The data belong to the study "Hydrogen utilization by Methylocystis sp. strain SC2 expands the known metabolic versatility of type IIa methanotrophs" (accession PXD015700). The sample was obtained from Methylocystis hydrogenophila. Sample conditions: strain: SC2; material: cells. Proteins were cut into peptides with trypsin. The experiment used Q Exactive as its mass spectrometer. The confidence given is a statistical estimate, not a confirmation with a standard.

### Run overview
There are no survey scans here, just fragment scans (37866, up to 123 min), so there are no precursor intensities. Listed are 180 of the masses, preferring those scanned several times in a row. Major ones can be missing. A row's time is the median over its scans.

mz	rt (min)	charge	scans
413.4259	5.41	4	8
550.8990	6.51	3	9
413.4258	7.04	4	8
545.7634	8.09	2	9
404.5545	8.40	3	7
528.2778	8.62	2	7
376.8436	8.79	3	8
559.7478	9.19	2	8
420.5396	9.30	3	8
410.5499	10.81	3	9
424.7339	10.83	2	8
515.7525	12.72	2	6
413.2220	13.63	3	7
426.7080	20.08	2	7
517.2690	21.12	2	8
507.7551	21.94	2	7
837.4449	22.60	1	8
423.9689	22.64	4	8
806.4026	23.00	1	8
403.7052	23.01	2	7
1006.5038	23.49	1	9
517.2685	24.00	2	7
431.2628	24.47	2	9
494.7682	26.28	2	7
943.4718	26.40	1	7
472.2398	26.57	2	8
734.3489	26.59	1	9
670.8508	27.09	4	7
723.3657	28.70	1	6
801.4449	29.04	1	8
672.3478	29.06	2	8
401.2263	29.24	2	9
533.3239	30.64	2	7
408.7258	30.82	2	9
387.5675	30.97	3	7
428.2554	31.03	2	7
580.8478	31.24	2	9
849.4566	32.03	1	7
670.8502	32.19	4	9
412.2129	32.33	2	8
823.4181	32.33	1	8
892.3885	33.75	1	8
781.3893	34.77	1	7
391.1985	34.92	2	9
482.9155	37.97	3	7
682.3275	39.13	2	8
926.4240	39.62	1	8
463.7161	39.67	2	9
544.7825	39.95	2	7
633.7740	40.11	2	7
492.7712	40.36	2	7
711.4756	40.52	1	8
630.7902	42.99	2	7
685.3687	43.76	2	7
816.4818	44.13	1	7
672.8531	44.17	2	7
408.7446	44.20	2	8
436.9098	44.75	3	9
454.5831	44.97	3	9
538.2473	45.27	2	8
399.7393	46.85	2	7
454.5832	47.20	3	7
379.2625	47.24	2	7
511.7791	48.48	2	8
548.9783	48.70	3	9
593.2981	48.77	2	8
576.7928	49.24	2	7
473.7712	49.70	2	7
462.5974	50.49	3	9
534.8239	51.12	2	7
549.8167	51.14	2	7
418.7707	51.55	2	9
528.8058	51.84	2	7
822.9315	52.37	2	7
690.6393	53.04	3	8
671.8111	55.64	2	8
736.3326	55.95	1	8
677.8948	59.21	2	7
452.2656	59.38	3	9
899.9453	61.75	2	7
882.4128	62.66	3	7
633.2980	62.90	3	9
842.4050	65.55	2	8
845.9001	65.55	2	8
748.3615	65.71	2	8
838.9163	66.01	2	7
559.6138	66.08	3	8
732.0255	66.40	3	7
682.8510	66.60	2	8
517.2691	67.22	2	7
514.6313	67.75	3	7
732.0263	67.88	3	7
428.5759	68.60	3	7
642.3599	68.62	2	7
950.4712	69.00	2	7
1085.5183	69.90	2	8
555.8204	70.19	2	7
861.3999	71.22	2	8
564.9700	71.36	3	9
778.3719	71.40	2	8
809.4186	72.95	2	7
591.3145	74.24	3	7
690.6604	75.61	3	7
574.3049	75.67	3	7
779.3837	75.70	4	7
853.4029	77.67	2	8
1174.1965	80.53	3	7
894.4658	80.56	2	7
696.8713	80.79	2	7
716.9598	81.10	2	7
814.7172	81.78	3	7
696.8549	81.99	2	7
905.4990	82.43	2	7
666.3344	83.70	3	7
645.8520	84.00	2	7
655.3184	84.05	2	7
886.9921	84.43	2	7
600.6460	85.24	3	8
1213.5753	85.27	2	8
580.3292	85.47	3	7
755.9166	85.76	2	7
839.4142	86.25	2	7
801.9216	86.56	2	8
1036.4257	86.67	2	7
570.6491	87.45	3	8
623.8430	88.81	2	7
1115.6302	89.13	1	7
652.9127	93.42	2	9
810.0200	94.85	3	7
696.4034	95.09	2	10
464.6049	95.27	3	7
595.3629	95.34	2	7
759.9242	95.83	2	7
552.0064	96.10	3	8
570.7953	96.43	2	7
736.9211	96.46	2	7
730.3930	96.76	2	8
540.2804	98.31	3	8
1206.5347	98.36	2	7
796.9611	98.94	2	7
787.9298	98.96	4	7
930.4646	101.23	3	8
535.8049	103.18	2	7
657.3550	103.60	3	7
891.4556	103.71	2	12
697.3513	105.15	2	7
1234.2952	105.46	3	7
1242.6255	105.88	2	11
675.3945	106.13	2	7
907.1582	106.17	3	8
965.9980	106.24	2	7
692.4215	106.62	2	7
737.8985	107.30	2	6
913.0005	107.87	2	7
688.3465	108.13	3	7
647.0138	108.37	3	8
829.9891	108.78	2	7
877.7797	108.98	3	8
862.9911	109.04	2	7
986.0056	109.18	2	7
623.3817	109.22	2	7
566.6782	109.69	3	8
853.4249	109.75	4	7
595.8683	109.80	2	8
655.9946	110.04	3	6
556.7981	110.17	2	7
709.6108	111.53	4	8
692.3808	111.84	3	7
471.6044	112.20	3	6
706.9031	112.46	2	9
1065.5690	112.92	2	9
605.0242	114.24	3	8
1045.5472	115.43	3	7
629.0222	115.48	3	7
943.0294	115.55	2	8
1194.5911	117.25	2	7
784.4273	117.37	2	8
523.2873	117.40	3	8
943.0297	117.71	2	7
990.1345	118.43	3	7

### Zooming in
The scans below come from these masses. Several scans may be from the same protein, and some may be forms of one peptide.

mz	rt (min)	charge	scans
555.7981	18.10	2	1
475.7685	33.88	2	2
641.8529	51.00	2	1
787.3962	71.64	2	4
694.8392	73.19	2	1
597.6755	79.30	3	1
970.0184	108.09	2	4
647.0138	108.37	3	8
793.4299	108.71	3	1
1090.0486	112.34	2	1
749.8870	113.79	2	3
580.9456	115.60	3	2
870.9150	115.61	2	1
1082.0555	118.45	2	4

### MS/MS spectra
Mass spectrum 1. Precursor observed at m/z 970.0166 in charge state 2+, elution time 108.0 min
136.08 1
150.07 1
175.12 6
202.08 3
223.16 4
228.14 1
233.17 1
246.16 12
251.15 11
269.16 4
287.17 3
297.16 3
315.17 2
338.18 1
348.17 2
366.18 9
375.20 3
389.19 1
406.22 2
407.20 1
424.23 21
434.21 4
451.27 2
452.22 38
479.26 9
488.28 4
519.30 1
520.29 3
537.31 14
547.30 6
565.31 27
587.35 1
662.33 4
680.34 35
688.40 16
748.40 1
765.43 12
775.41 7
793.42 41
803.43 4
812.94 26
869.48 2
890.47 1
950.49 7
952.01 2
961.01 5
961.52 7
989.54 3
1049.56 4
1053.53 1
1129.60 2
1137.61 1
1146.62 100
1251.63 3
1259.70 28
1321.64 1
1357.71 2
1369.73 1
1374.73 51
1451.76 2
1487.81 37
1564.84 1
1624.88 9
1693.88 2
ID: GGSIHLDLPVFDTVLEAR - very high
Source protein: Succinate--CoA ligase [ADP-forming] subunit alpha (sucD, A0ABX6EH65, Methylocystis rosea)
Assigned peaks: y1 = 175.12; b3 = 202.08; internal IH-CO = 223.16; y2 = 246.16; internal IH = 251.15; a4 = 287.17; b4-H2O = 297.16; b4 = 315.17; internal SIH = 338.18; internal HLD = 366.18; y3 = 375.20; a5 = 424.23; b5-H2O = 434.21; internal SIHL = 451.27; b5 = 452.22; internal IHLD = 479.26; y4 = 488.28; a6 = 537.31; b6-H2O = 547.30; b6 = 565.31; y5 = 587.35; b7-H2O = 662.33; b7 = 680.34; y6 = 688.40; a8 = 765.43; b8-H2O = 775.41; b8 = 793.42; y7 = 803.43; y14^2 = 812.94; y15^2 = 869.48; b9 = 890.47; y8 = 950.49; p-H2O^2 = 961.01; p-H2O^2 M+1 = 961.52; b10 = 989.54; y9 = 1049.56; y10 = 1146.62; b12 = 1251.63; y11 = 1259.70; y12-NH3 = 1357.71; y12 = 1374.73; b14 = 1451.76; y13 = 1487.81; b15 = 1564.84; y14 = 1624.88; b16 = 1693.88

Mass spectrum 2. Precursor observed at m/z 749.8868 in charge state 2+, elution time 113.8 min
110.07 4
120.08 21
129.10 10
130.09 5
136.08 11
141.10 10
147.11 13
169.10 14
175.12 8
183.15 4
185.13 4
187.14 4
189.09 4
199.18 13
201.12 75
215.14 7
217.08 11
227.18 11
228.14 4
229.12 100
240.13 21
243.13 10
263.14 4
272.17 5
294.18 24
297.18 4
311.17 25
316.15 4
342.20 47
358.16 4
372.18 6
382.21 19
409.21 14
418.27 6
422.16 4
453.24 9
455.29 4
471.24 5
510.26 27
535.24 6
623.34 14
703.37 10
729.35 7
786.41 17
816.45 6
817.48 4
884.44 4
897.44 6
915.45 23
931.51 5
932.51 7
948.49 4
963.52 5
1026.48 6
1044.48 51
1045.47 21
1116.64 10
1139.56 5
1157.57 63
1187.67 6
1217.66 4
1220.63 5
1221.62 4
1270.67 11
ID: DLILEEYLTDFK - very high
Source protein: GyrI-like domain-containing protein (F7D13_01895, A0ABX6EDA5, Methylocystis rosea)
Assigned peaks: imm F = 120.08; y1-H2O = 129.10; y1-NH3 = 130.09; imm Y = 136.08; y1 = 147.11; internal LT-CO = 187.14; internal TD-CO = 189.09; internal LI-CO = 199.18; a2 = 201.12; internal LT = 215.14; internal TD = 217.08; internal LI = 227.18; b2 = 229.12; internal LE = 243.13; y2 = 294.18; b3 = 342.20; internal LEE = 372.18; y3 = 409.21; internal EEY = 422.16; b4 = 455.29; y4 = 510.26; internal LEEY = 535.24; y5 = 623.34; y6 = 786.41; y7-H2O = 897.44; y7 = 915.45; y8-H2O = 1026.48; y8 = 1044.48; y9-H2O = 1139.56; y9 = 1157.57; y10 = 1270.67

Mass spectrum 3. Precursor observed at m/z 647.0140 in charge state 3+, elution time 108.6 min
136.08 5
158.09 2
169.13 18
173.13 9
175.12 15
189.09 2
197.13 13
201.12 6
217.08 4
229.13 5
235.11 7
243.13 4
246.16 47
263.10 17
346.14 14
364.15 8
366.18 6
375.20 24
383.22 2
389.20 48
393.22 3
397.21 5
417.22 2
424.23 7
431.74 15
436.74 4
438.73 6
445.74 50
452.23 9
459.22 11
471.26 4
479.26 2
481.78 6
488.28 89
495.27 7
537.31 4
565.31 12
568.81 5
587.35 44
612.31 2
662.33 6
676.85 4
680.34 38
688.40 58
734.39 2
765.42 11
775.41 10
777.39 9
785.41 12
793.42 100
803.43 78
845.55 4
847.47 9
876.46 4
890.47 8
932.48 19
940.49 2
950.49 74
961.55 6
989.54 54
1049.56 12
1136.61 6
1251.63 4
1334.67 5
Same neutral mass as scan 1, at another charge. The peaks in common include that scan's y2, y3, y4, y5, y6, y7, y8 and y9.
ID: GGSIHLDLPVFDTVLEAR - very high
Source protein: Succinate--CoA ligase [ADP-forming] subunit alpha (sucD, A0ABX6EH65, Methylocystis rosea)
Assigned peaks: y1-NH3 = 158.09; internal PV-CO = 169.13; internal SI-CO = 173.13; y1 = 175.12; internal DT-CO = 189.09; internal PV = 197.13; internal SI = 201.12; internal DT = 217.08; y2-NH3 = 229.13; internal FD-CO = 235.11; internal LE = 243.13; y2 = 246.16; internal FD = 263.10; internal FDT-H2O = 346.14; internal FDT = 364.15; internal HLD = 366.18; y3 = 375.20; b8^2 = 397.21; a5 = 424.23; b9-H2O^2 = 436.74; b9^2 = 445.74; b5 = 452.23; internal PVFD = 459.22; y4-NH3 = 471.26; internal IHLD = 479.26; y4 = 488.28; b10^2 = 495.27; a6 = 537.31; b6 = 565.31; b11^2 = 568.81; y5 = 587.35; b7-H2O = 662.33; b13^2 = 676.85; b7 = 680.34; y6 = 688.40; a8 = 765.42; b8-H2O = 775.41; y7-H2O = 785.41; b8 = 793.42; y7 = 803.43; b9 = 890.47; y8-H2O = 932.48; y8 = 950.49; a10 = 961.55; b10 = 989.54; y9 = 1049.56; b11 = 1136.61; b12 = 1251.63; b13-H2O = 1334.67

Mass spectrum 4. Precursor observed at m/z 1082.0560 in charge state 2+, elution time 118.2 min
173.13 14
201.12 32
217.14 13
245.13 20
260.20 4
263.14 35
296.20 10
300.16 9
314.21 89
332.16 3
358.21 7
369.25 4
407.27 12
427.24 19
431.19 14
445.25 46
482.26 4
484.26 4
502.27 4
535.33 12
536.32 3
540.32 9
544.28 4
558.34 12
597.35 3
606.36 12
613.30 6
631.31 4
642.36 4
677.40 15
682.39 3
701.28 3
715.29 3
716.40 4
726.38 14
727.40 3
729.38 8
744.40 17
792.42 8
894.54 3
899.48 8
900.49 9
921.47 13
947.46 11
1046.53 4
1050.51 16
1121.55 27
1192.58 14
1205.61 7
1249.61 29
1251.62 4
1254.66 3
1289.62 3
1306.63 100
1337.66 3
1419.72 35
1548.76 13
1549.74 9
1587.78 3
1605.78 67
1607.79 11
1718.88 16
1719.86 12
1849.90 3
ID: SIIMIGEIGGAAEEDAAQFLK - very high
Source protein: Succinate--CoA ligase [ADP-forming] subunit alpha (sucD, A0ABX6EH65, Methylocystis rosea)
Assigned peaks: a2 = 173.13; b2 = 201.12; internal IM-CO = 217.14; internal IM = 245.13; y2 = 260.20; b3-H2O = 296.20; internal IGE = 300.16; b3 = 314.21; internal IIM = 358.21; y3 = 407.27; b4-H2O = 427.24; internal MIGE = 431.19; b4 = 445.25; y4 = 535.33; b5-H2O = 540.32; b5 = 558.34; b6-H2O = 597.35; y5 = 606.36; y6 = 677.40; a7 = 716.40; b7-H2O = 726.38; b7 = 744.40; y7 = 792.42; y8 = 921.47; y9 = 1050.51; y10 = 1121.55; y11 = 1192.58; y12 = 1249.61; y13-NH3 = 1289.62; y13 = 1306.63; y14 = 1419.72; y15 = 1548.76; y16-H2O = 1587.78; y16 = 1605.78; y17 = 1718.88; y18 = 1849.90

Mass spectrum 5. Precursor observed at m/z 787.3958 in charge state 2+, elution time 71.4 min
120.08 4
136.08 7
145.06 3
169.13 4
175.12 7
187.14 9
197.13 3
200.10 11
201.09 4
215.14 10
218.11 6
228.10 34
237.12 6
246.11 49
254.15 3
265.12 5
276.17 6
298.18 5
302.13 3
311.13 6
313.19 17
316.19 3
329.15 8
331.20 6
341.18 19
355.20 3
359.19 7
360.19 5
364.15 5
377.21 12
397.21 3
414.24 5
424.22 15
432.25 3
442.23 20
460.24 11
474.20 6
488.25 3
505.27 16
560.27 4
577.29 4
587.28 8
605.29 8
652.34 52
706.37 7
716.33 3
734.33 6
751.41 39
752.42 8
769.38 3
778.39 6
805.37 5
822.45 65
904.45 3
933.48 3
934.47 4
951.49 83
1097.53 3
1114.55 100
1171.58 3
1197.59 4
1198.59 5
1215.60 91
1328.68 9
ID: SGTLTYEAVFQTTR - very high
Source protein: Succinate--CoA ligase [ADP-forming] subunit alpha (sucD, A0ABX6EH65, Methylocystis rosea)
Assigned peaks: imm F = 120.08; imm Y = 136.08; b2 = 145.06; y1 = 175.12; internal TL-CO = 187.14; internal TL-H2O = 197.13; internal EA = 201.09; internal TL = 215.14; a3 = 218.11; b3-H2O = 228.10; internal TY-CO = 237.12; b3 = 246.11; internal TY = 265.12; y2 = 276.17; internal TLT-H2O = 298.18; internal TLT = 316.19; a4 = 331.20; b4-H2O = 341.18; b4 = 359.19; y3-NH3 = 360.19; internal YEA = 364.15; y3 = 377.21; a5 = 432.25; b5-H2O = 442.23; b5 = 460.24; y4-NH3 = 488.25; y4 = 505.27; b6-H2O = 605.29; y5 = 652.34; y12-H2O^2 = 706.37; b7-H2O = 734.33; y6 = 751.41; p-H2O^2 = 778.39; b8-H2O = 805.37; y7 = 822.45; b9-H2O = 904.45; y8-H2O = 933.48; y8-NH3 = 934.47; y8 = 951.49; y9-NH3 = 1097.53; y9 = 1114.55; b11 = 1197.59; b11 M+1 = 1198.59; y10 = 1215.60; y11 = 1328.68

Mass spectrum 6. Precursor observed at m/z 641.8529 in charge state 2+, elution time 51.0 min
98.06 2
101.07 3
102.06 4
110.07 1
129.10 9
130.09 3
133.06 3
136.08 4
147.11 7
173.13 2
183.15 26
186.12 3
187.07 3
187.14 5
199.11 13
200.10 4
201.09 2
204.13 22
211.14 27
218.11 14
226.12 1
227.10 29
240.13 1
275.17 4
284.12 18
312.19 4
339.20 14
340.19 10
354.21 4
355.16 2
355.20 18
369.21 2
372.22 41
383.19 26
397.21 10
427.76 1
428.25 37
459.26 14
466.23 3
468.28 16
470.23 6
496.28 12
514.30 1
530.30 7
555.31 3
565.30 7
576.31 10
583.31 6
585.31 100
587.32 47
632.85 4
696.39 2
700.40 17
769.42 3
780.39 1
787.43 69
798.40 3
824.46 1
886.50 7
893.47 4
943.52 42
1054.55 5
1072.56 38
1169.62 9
ID: LPEGVSIGASPAGK - very high
Source protein: GyrI-like domain-containing protein (F7D13_01895, A0ABX6EDA5, Methylocystis rosea)
Assigned peaks: imm E = 102.06; y1-H2O = 129.10; y1-NH3 = 130.09; y1 = 147.11; a2 = 183.15; y2-H2O = 186.12; internal EG = 187.07; internal PE-CO = 199.11; y2 = 204.13; b2 = 211.14; internal PAG = 226.12; internal PE = 227.10; y3 = 275.17; internal PEG = 284.12; a3 = 312.19; b3 = 340.19; y4-H2O = 354.21; y4-NH3 = 355.20; a4 = 369.21; y4 = 372.22; internal PEGV = 383.19; b4 = 397.21; y5 = 459.26; a5 = 468.28; internal PEGVS = 470.23; b5 = 496.28; y6 = 530.30; a6 = 555.31; b6-H2O = 565.30; y13-H2O^2 = 576.31; b6 = 583.31; y13^2 = 585.31; y7 = 587.32; p-H2O^2 = 632.85; b7 = 696.39; y8 = 700.40; y9-H2O = 769.42; y9 = 787.43; b9 = 824.46; y10 = 886.50; b10-H2O = 893.47; y11 = 943.52; y12-H2O = 1054.55; y12 = 1072.56; y13 = 1169.62

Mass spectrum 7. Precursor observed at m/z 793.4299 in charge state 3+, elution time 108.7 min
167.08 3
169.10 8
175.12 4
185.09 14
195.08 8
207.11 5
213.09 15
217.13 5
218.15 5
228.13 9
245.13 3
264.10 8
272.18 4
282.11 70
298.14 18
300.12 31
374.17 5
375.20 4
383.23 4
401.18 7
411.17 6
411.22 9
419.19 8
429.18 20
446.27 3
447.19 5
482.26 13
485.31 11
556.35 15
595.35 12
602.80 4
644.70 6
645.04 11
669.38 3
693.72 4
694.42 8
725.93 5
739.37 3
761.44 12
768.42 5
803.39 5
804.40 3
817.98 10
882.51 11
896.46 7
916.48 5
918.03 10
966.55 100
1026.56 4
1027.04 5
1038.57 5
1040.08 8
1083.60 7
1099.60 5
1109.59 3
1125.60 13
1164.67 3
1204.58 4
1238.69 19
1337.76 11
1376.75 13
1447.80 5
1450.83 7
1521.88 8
ID: DPSFPAEIALVLSNRPDAPGLAK - very high
Source protein: Phosphoribosylglycinamide formyltransferase (purN, A0ABX6EKP6, Methylocystis rosea)
Assigned peaks: internal PA = 169.10; a2 = 185.09; b2-H2O = 195.08; b2 = 213.09; internal FP-CO = 217.13; y2 = 218.15; internal FP = 245.13; b3-H2O = 282.11; internal PAE = 298.14; b3 = 300.12; internal PAEI = 411.22; a4 = 419.19; b4-H2O = 429.18; b4 = 447.19; internal PAEIA = 482.26; y5 = 485.31; y6 = 556.35; internal PAEIAL = 595.35; y13^2 = 669.38; y20^3 = 693.72; y14^2 = 725.93; y15^2 = 761.44; y8 = 768.42; y16^2 = 817.98; y17^2 = 882.51; y18^2 = 918.03; y19^2 = 966.55; y10 = 1038.57; y20^2 = 1040.08; y21^2 = 1083.60; y11 = 1125.60; y12 = 1238.69; y13 = 1337.76; y14 = 1450.83; y15 = 1521.88

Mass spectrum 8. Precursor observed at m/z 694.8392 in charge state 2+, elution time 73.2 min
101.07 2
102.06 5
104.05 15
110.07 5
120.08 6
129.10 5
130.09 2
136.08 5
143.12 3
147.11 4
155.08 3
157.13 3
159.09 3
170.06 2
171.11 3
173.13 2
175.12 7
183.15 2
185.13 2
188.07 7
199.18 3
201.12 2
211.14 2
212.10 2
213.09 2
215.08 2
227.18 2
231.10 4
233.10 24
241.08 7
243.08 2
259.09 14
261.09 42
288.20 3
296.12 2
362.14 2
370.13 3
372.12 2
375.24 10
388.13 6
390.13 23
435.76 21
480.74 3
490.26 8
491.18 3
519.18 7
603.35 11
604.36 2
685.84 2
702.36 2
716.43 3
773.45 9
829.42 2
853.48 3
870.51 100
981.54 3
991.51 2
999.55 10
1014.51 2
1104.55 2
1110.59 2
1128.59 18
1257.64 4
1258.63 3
ID: MEEEPGLLDSLR - very high
Source protein: GyrI-like domain-containing protein (F7D13_01895, A0ABX6EDA5, Methylocystis rosea)
Assigned peaks: imm E = 102.06; imm M = 104.05; internal GL-CO = 143.12; internal PG = 155.08; internal GL = 171.11; internal SL-CO = 173.13; y1 = 175.12; internal LL-CO = 199.18; internal SL = 201.12; internal LL = 227.18; internal EE-CO = 231.10; a2 = 233.10; internal EE-H2O = 241.08; b2-H2O = 243.08; internal EE = 259.09; b2 = 261.09; y2 = 288.20; a3 = 362.14; internal EEE-H2O = 370.13; b3-H2O = 372.12; y3 = 375.24; internal EEE = 388.13; b3 = 390.13; y8^2 = 435.76; y4 = 490.26; a4 = 491.18; b4 = 519.18; y5 = 603.35; p-H2O^2 = 685.84; y6 = 716.43; y7 = 773.45; y8-NH3 = 853.48; y8 = 870.51; y9-H2O = 981.54; y9 = 999.55; y10-H2O = 1110.59; y10 = 1128.59; y11 = 1257.64

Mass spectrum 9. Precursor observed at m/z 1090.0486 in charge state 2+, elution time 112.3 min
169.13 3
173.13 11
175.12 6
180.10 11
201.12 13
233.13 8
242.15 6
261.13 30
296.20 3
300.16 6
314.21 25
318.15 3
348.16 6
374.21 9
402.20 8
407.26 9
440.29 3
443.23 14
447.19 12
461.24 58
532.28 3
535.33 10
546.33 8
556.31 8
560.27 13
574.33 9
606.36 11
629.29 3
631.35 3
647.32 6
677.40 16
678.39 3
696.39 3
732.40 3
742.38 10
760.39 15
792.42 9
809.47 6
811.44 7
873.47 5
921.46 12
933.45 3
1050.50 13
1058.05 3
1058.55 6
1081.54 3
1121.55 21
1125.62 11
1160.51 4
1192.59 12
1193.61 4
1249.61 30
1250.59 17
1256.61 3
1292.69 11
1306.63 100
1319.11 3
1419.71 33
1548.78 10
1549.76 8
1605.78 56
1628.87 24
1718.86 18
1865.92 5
Against scan 4, the neutral mass is about 15.99 Da heavier. Shared peaks include scan 4's y10, y11, y12, y13, y14, y15, y16 and y17. Moved by the same mass: that scan's b4 to 461.24, b5 to 574.33, b7 to 760.39, y18 to 1865.92.
ID: SIIM(+15.99)IGEIGGAAEEDAAQFLK - very high
Source protein: Succinate--CoA ligase [ADP-forming] subunit alpha (sucD, A0ABX6EH65, Methylocystis rosea)
Assigned peaks: a2 = 173.13; b2 = 201.12; internal IM(+15.99)-CO = 233.13; internal IM(+15.99) = 261.13; b3-H2O = 296.20; internal IGE = 300.16; b3 = 314.21; internal M(+15.99)IG = 318.15; internal IIM(+15.99) = 374.21; y3 = 407.26; b4-H2O = 443.23; internal M(+15.99)IGE = 447.19; b4 = 461.24; y4 = 535.33; a5 = 546.33; b5-H2O = 556.31; b5 = 574.33; y5 = 606.36; b6 = 631.35; y6 = 677.40; b7-CH4SO = 696.39; a7 = 732.40; b7-H2O = 742.38; b7 = 760.39; y7 = 792.42; b8-CH4SO = 809.47; b8 = 873.47; y8 = 921.46; y18^2 = 933.45; y9 = 1050.50; p-CH4SO^2 = 1058.05; b11 = 1058.55; p-NH3^2 = 1081.54; y10 = 1121.55; y11 = 1192.59; y12 = 1249.61; y13 = 1306.63; y14 = 1419.71; y15 = 1548.78; y16 = 1605.78; y17 = 1718.86; y18 = 1865.92

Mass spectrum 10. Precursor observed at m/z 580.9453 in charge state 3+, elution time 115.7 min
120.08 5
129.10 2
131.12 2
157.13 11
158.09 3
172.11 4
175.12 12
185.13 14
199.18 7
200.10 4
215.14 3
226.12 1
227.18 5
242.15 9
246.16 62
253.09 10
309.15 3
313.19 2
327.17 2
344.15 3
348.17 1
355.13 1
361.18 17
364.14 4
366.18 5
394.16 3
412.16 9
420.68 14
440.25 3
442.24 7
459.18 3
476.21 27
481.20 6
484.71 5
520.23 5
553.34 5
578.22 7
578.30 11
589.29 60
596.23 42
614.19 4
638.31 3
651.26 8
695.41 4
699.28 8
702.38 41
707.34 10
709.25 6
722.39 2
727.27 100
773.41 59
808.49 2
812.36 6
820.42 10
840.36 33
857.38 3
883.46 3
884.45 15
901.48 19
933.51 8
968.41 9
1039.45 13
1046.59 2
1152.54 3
ID: HDIDDMLQALLDDAR - very high
Source protein: NAD-dependent epimerase/dehydratase family protein (F7D13_08775, A0ABX6EL13, Methylocystis rosea)
Assigned peaks: internal AL-CO = 157.13; y1-NH3 = 158.09; internal QA-CO = 172.11; y1 = 175.12; internal AL = 185.13; internal LL-CO = 199.18; internal QA = 200.10; internal LL = 227.18; internal LQ = 242.15; y2 = 246.16; b2 = 253.09; internal LQA = 313.19; b3-H2O = 348.17; b6-H2O^2 = 355.13; y3 = 361.18; b6^2 = 364.14; b3 = 366.18; b7^2 = 420.68; y8-H2O^2 = 442.24; y4-NH3 = 459.18; y4 = 476.21; b4 = 481.20; b8^2 = 484.71; b9^2 = 520.23; b5-H2O = 578.22; y5 = 589.29; b5 = 596.23; a6 = 699.28; y6 = 702.38; b6 = 727.27; y7 = 773.41; a7 = 812.36; b7 = 840.36; y8-H2O = 883.46; y8-NH3 = 884.45; y8 = 901.48; b8 = 968.41; b9 = 1039.45; b10 = 1152.54

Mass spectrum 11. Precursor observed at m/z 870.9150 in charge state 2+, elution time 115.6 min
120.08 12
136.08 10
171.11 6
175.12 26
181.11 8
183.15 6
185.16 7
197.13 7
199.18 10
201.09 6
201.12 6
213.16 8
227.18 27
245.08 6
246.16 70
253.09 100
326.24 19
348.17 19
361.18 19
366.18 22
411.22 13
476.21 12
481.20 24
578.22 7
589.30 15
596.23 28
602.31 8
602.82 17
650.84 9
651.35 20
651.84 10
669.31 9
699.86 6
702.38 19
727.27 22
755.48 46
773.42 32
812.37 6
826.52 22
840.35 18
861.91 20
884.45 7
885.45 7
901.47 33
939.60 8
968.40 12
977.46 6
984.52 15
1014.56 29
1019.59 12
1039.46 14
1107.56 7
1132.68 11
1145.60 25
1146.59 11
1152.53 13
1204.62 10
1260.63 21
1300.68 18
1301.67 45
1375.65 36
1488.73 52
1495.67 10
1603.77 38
The same neutral mass as scan 10, in a different charge state and at about the same time. The peaks in common include scan 10's y1, y2, y3, y4, y5, y6, y7 and y8.
ID: HDIDDMLQALLDDAR - very high
Source protein: NAD-dependent epimerase/dehydratase family protein (F7D13_08775, A0ABX6EL13, Methylocystis rosea)
Assigned peaks: y1 = 175.12; internal LL-CO = 199.18; internal LL = 227.18; y2 = 246.16; b2 = 253.09; b3-H2O = 348.17; y3 = 361.18; b3 = 366.18; y4 = 476.21; b4 = 481.20; b5-H2O = 578.22; y5 = 589.30; b5 = 596.23; y6 = 702.38; b6 = 727.27; y7 = 773.42; a7 = 812.37; b7 = 840.35; p-H2O^2 = 861.91; y8-NH3 = 884.45; y8-NH3 M+1 = 885.45; y8 = 901.47; b8 = 968.40; y9 = 1014.56; b9 = 1039.46; y10 = 1145.60; b10 = 1152.53; y11 = 1260.63; y12 = 1375.65; y13 = 1488.73; b13 = 1495.67; y14 = 1603.77

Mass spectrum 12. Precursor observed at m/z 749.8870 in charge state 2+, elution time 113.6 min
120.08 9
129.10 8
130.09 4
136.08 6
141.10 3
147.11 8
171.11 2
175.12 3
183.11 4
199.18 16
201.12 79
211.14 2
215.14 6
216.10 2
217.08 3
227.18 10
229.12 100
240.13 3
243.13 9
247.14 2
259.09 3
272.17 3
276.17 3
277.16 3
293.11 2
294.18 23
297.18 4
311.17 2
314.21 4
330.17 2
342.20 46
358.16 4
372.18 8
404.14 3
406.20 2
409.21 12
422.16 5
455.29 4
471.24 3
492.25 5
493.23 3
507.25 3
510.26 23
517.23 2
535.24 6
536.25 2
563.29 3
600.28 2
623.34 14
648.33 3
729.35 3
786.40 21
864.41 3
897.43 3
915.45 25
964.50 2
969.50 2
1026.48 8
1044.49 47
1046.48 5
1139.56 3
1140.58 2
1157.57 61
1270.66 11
The same precursor as scan 2 and at about the same time. Recurring here: that scan's y3, y4, y5, y6, y7, y8, y9 and y10.
ID: DLILEEYLTDFK - very high
Source protein: GyrI-like domain-containing protein (F7D13_01895, A0ABX6EDA5, Methylocystis rosea)
Assigned peaks: imm F = 120.08; y1-H2O = 129.10; y1-NH3 = 130.09; imm Y = 136.08; y1 = 147.11; internal LI-CO = 199.18; a2 = 201.12; internal LT = 215.14; internal TD = 217.08; internal LI = 227.18; b2 = 229.12; internal LE = 243.13; internal EE = 259.09; y2-H2O = 276.17; y2-NH3 = 277.16; internal EY = 293.11; y2 = 294.18; a3 = 314.21; internal LTD = 330.17; b3 = 342.20; internal LEE = 372.18; internal EEY-H2O = 404.14; internal EYL = 406.20; y3 = 409.21; internal EEY = 422.16; b4 = 455.29; y4-H2O = 492.25; y4-NH3 = 493.23; y4 = 510.26; internal LEEY = 535.24; y5 = 623.34; y6 = 786.40; y7-H2O = 897.43; y7 = 915.45; y8-H2O = 1026.48; y8 = 1044.49; y9-H2O = 1139.56; y9 = 1157.57; y10 = 1270.66

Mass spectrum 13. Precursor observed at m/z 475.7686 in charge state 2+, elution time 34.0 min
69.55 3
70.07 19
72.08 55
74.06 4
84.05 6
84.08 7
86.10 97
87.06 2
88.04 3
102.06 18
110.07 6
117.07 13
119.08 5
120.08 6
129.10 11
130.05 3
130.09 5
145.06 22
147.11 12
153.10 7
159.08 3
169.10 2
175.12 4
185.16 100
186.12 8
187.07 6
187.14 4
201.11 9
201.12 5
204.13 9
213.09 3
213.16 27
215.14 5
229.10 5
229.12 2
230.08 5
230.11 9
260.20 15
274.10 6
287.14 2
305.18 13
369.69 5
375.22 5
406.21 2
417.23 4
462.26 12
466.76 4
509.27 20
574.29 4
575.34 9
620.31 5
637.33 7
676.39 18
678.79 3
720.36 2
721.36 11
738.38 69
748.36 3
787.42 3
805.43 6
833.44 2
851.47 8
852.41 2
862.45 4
ID: VITQGFTGK - very high
Source protein: Succinate--CoA ligase [ADP-forming] subunit alpha (sucD, A0ABX6EH65, Methylocystis rosea)
Assigned peaks: imm V = 72.08; imm T = 74.06; imm Q-NH3 = 84.05; imm K-NH3 = 84.08; imm L/I = 86.10; imm F = 120.08; y1-H2O = 129.10; y1-NH3 = 130.09; y1 = 147.11; internal TG = 159.08; a2 = 185.16; y2-H2O = 186.12; internal IT-CO = 187.14; y2 = 204.13; b2 = 213.16; internal IT = 215.14; internal TQ = 230.11; internal TQG = 287.14; y3 = 305.18; y7^2 = 369.69; y8-H2O^2 = 417.23; p-H2O^2 = 466.76; y5 = 509.27; y6-NH3 = 620.31; y6 = 637.33; y7-H2O = 720.36; y7 = 738.38; y8 = 851.47

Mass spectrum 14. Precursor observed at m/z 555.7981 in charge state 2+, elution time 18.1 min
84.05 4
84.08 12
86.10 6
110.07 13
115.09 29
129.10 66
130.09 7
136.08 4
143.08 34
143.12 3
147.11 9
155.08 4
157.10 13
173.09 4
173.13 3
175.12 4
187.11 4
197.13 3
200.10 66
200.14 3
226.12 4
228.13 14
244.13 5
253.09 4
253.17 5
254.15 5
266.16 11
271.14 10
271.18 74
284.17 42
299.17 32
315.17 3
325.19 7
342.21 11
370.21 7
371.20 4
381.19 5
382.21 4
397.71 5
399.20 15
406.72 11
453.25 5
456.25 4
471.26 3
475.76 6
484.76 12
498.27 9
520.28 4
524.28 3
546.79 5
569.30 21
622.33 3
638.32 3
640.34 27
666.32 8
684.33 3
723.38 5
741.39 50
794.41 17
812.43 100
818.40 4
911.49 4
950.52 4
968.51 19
ID: AAGVATAAVDHK - very high
Source protein: Phosphoribosylglycinamide formyltransferase (purN, A0ABX6EKP6, Methylocystis rosea)
Assigned peaks: imm K-NH3 = 84.08; imm H = 110.07; a2 = 115.09; y1-H2O = 129.10; y1-NH3 = 130.09; b2 = 143.08; y1 = 147.11; internal AT-H2O = 155.08; internal GV = 157.10; internal AT = 173.09; b3 = 200.10; internal ATA-H2O = 226.12; internal AGV = 228.13; internal ATA = 244.13; internal DH = 253.09; y2-H2O = 266.16; a4 = 271.18; y2 = 284.17; b4 = 299.17; internal ATAA = 315.17; a5 = 342.21; b5 = 370.21; y7^2 = 371.20; y3-H2O = 381.19; y8-H2O^2 = 397.71; y3 = 399.20; y8^2 = 406.72; b6-H2O = 453.25; y9^2 = 456.25; b6 = 471.26; y10-H2O^2 = 475.76; y10^2 = 484.76; y4 = 498.27; y11^2 = 520.28; b7-H2O = 524.28; p-H2O^2 = 546.79; y5 = 569.30; y6-H2O = 622.33; y6 = 640.34; y7-H2O = 723.38; y7 = 741.39; y8-H2O = 794.41; y8 = 812.43; y9 = 911.49; y10 = 968.51

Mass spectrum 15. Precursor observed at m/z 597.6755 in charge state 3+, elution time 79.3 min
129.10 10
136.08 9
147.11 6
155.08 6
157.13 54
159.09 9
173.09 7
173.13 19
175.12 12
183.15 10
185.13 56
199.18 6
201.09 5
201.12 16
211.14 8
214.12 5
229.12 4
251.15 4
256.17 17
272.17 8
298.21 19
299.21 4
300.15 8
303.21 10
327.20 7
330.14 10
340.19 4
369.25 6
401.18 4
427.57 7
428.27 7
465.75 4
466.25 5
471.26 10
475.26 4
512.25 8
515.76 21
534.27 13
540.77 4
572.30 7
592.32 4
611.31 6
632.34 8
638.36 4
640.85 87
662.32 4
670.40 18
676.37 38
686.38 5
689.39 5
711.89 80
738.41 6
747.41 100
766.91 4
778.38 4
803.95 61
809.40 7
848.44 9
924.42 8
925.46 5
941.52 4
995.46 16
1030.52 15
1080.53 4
ID: ALLAAAPLEGVDLERPR - very high
Source protein: Plasmid stabilization protein (F7D13_02445, A0ABX6EEW1, Methylocystis rosea)
Assigned peaks: a2 = 157.13; y1 = 175.12; internal PL-CO = 183.15; b2 = 185.13; internal DL-CO = 201.12; internal PL = 211.14; internal AAA = 214.12; internal DL = 229.12; internal LAA = 256.17; y2 = 272.17; b3 = 298.21; internal LEG = 300.15; internal LAAA = 327.20; internal PLE = 340.19; b4 = 369.25; y3 = 428.27; y8^2 = 471.26; y10^2 = 592.32; y11-NH3^2 = 632.34; y11^2 = 640.85; y5 = 670.40; y12^2 = 676.37; y13^2 = 711.89; y14-H2O^2 = 738.41; y14^2 = 747.41; y15^2 = 803.95; y8 = 941.52

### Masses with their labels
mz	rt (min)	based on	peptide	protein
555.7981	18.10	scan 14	AAGVATAAVDHK	purN
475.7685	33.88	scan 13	VITQGFTGK	sucD
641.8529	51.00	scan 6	LPEGVSIGASPAGK	GyrI-like domain-containing protein (A0ABX6EDA5)
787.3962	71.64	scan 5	SGTLTYEAVFQTTR	sucD
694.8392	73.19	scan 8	MEEEPGLLDSLR	GyrI-like domain-containing protein (A0ABX6EDA5)
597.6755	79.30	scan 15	ALLAAAPLEGVDLERPR	Plasmid stabilization protein (A0ABX6EEW1)
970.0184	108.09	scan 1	GGSIHLDLPVFDTVLEAR	sucD
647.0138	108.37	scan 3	GGSIHLDLPVFDTVLEAR	sucD
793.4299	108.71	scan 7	DPSFPAEIALVLSNRPDAPGLAK	purN
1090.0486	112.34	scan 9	SIIM(+15.99)IGEIGGAAEEDAAQFLK	sucD
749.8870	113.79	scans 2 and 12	DLILEEYLTDFK	GyrI-like domain-containing protein (A0ABX6EDA5)
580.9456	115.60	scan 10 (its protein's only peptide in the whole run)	HDIDDMLQALLDDAR	NAD-dependent epimerase/dehydratase family protein (A0ABX6EL13) (rests on one peptide)
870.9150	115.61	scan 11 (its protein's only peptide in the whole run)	HDIDDMLQALLDDAR	NAD-dependent epimerase/dehydratase family protein (A0ABX6EL13) (rests on one peptide)
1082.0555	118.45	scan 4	SIIMIGEIGGAAEEDAAQFLK	sucD

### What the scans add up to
- Scans 1, 3, 4, 5, 9 and 13: 4 peptides of Succinate--CoA ligase [ADP-forming] subunit alpha (sucD, A0ABX6EH65, Methylocystis rosea). These scans cover residues 11-19, 44-61, 154-167 and 203-223 of its 294 residues.
- Scans 2, 6, 8 and 12: 3 peptides of GyrI-like domain-containing protein (F7D13_01895, A0ABX6EDA5, Methylocystis rosea). These scans cover residues 1-12, 200-213 and 246-257 of its 272 residues.
- Scans 7 and 14: 2 peptides of Phosphoribosylglycinamide formyltransferase (purN, A0ABX6EKP6, Methylocystis rosea). These scans cover residues 26-48 and 51-62 of its 223 residues.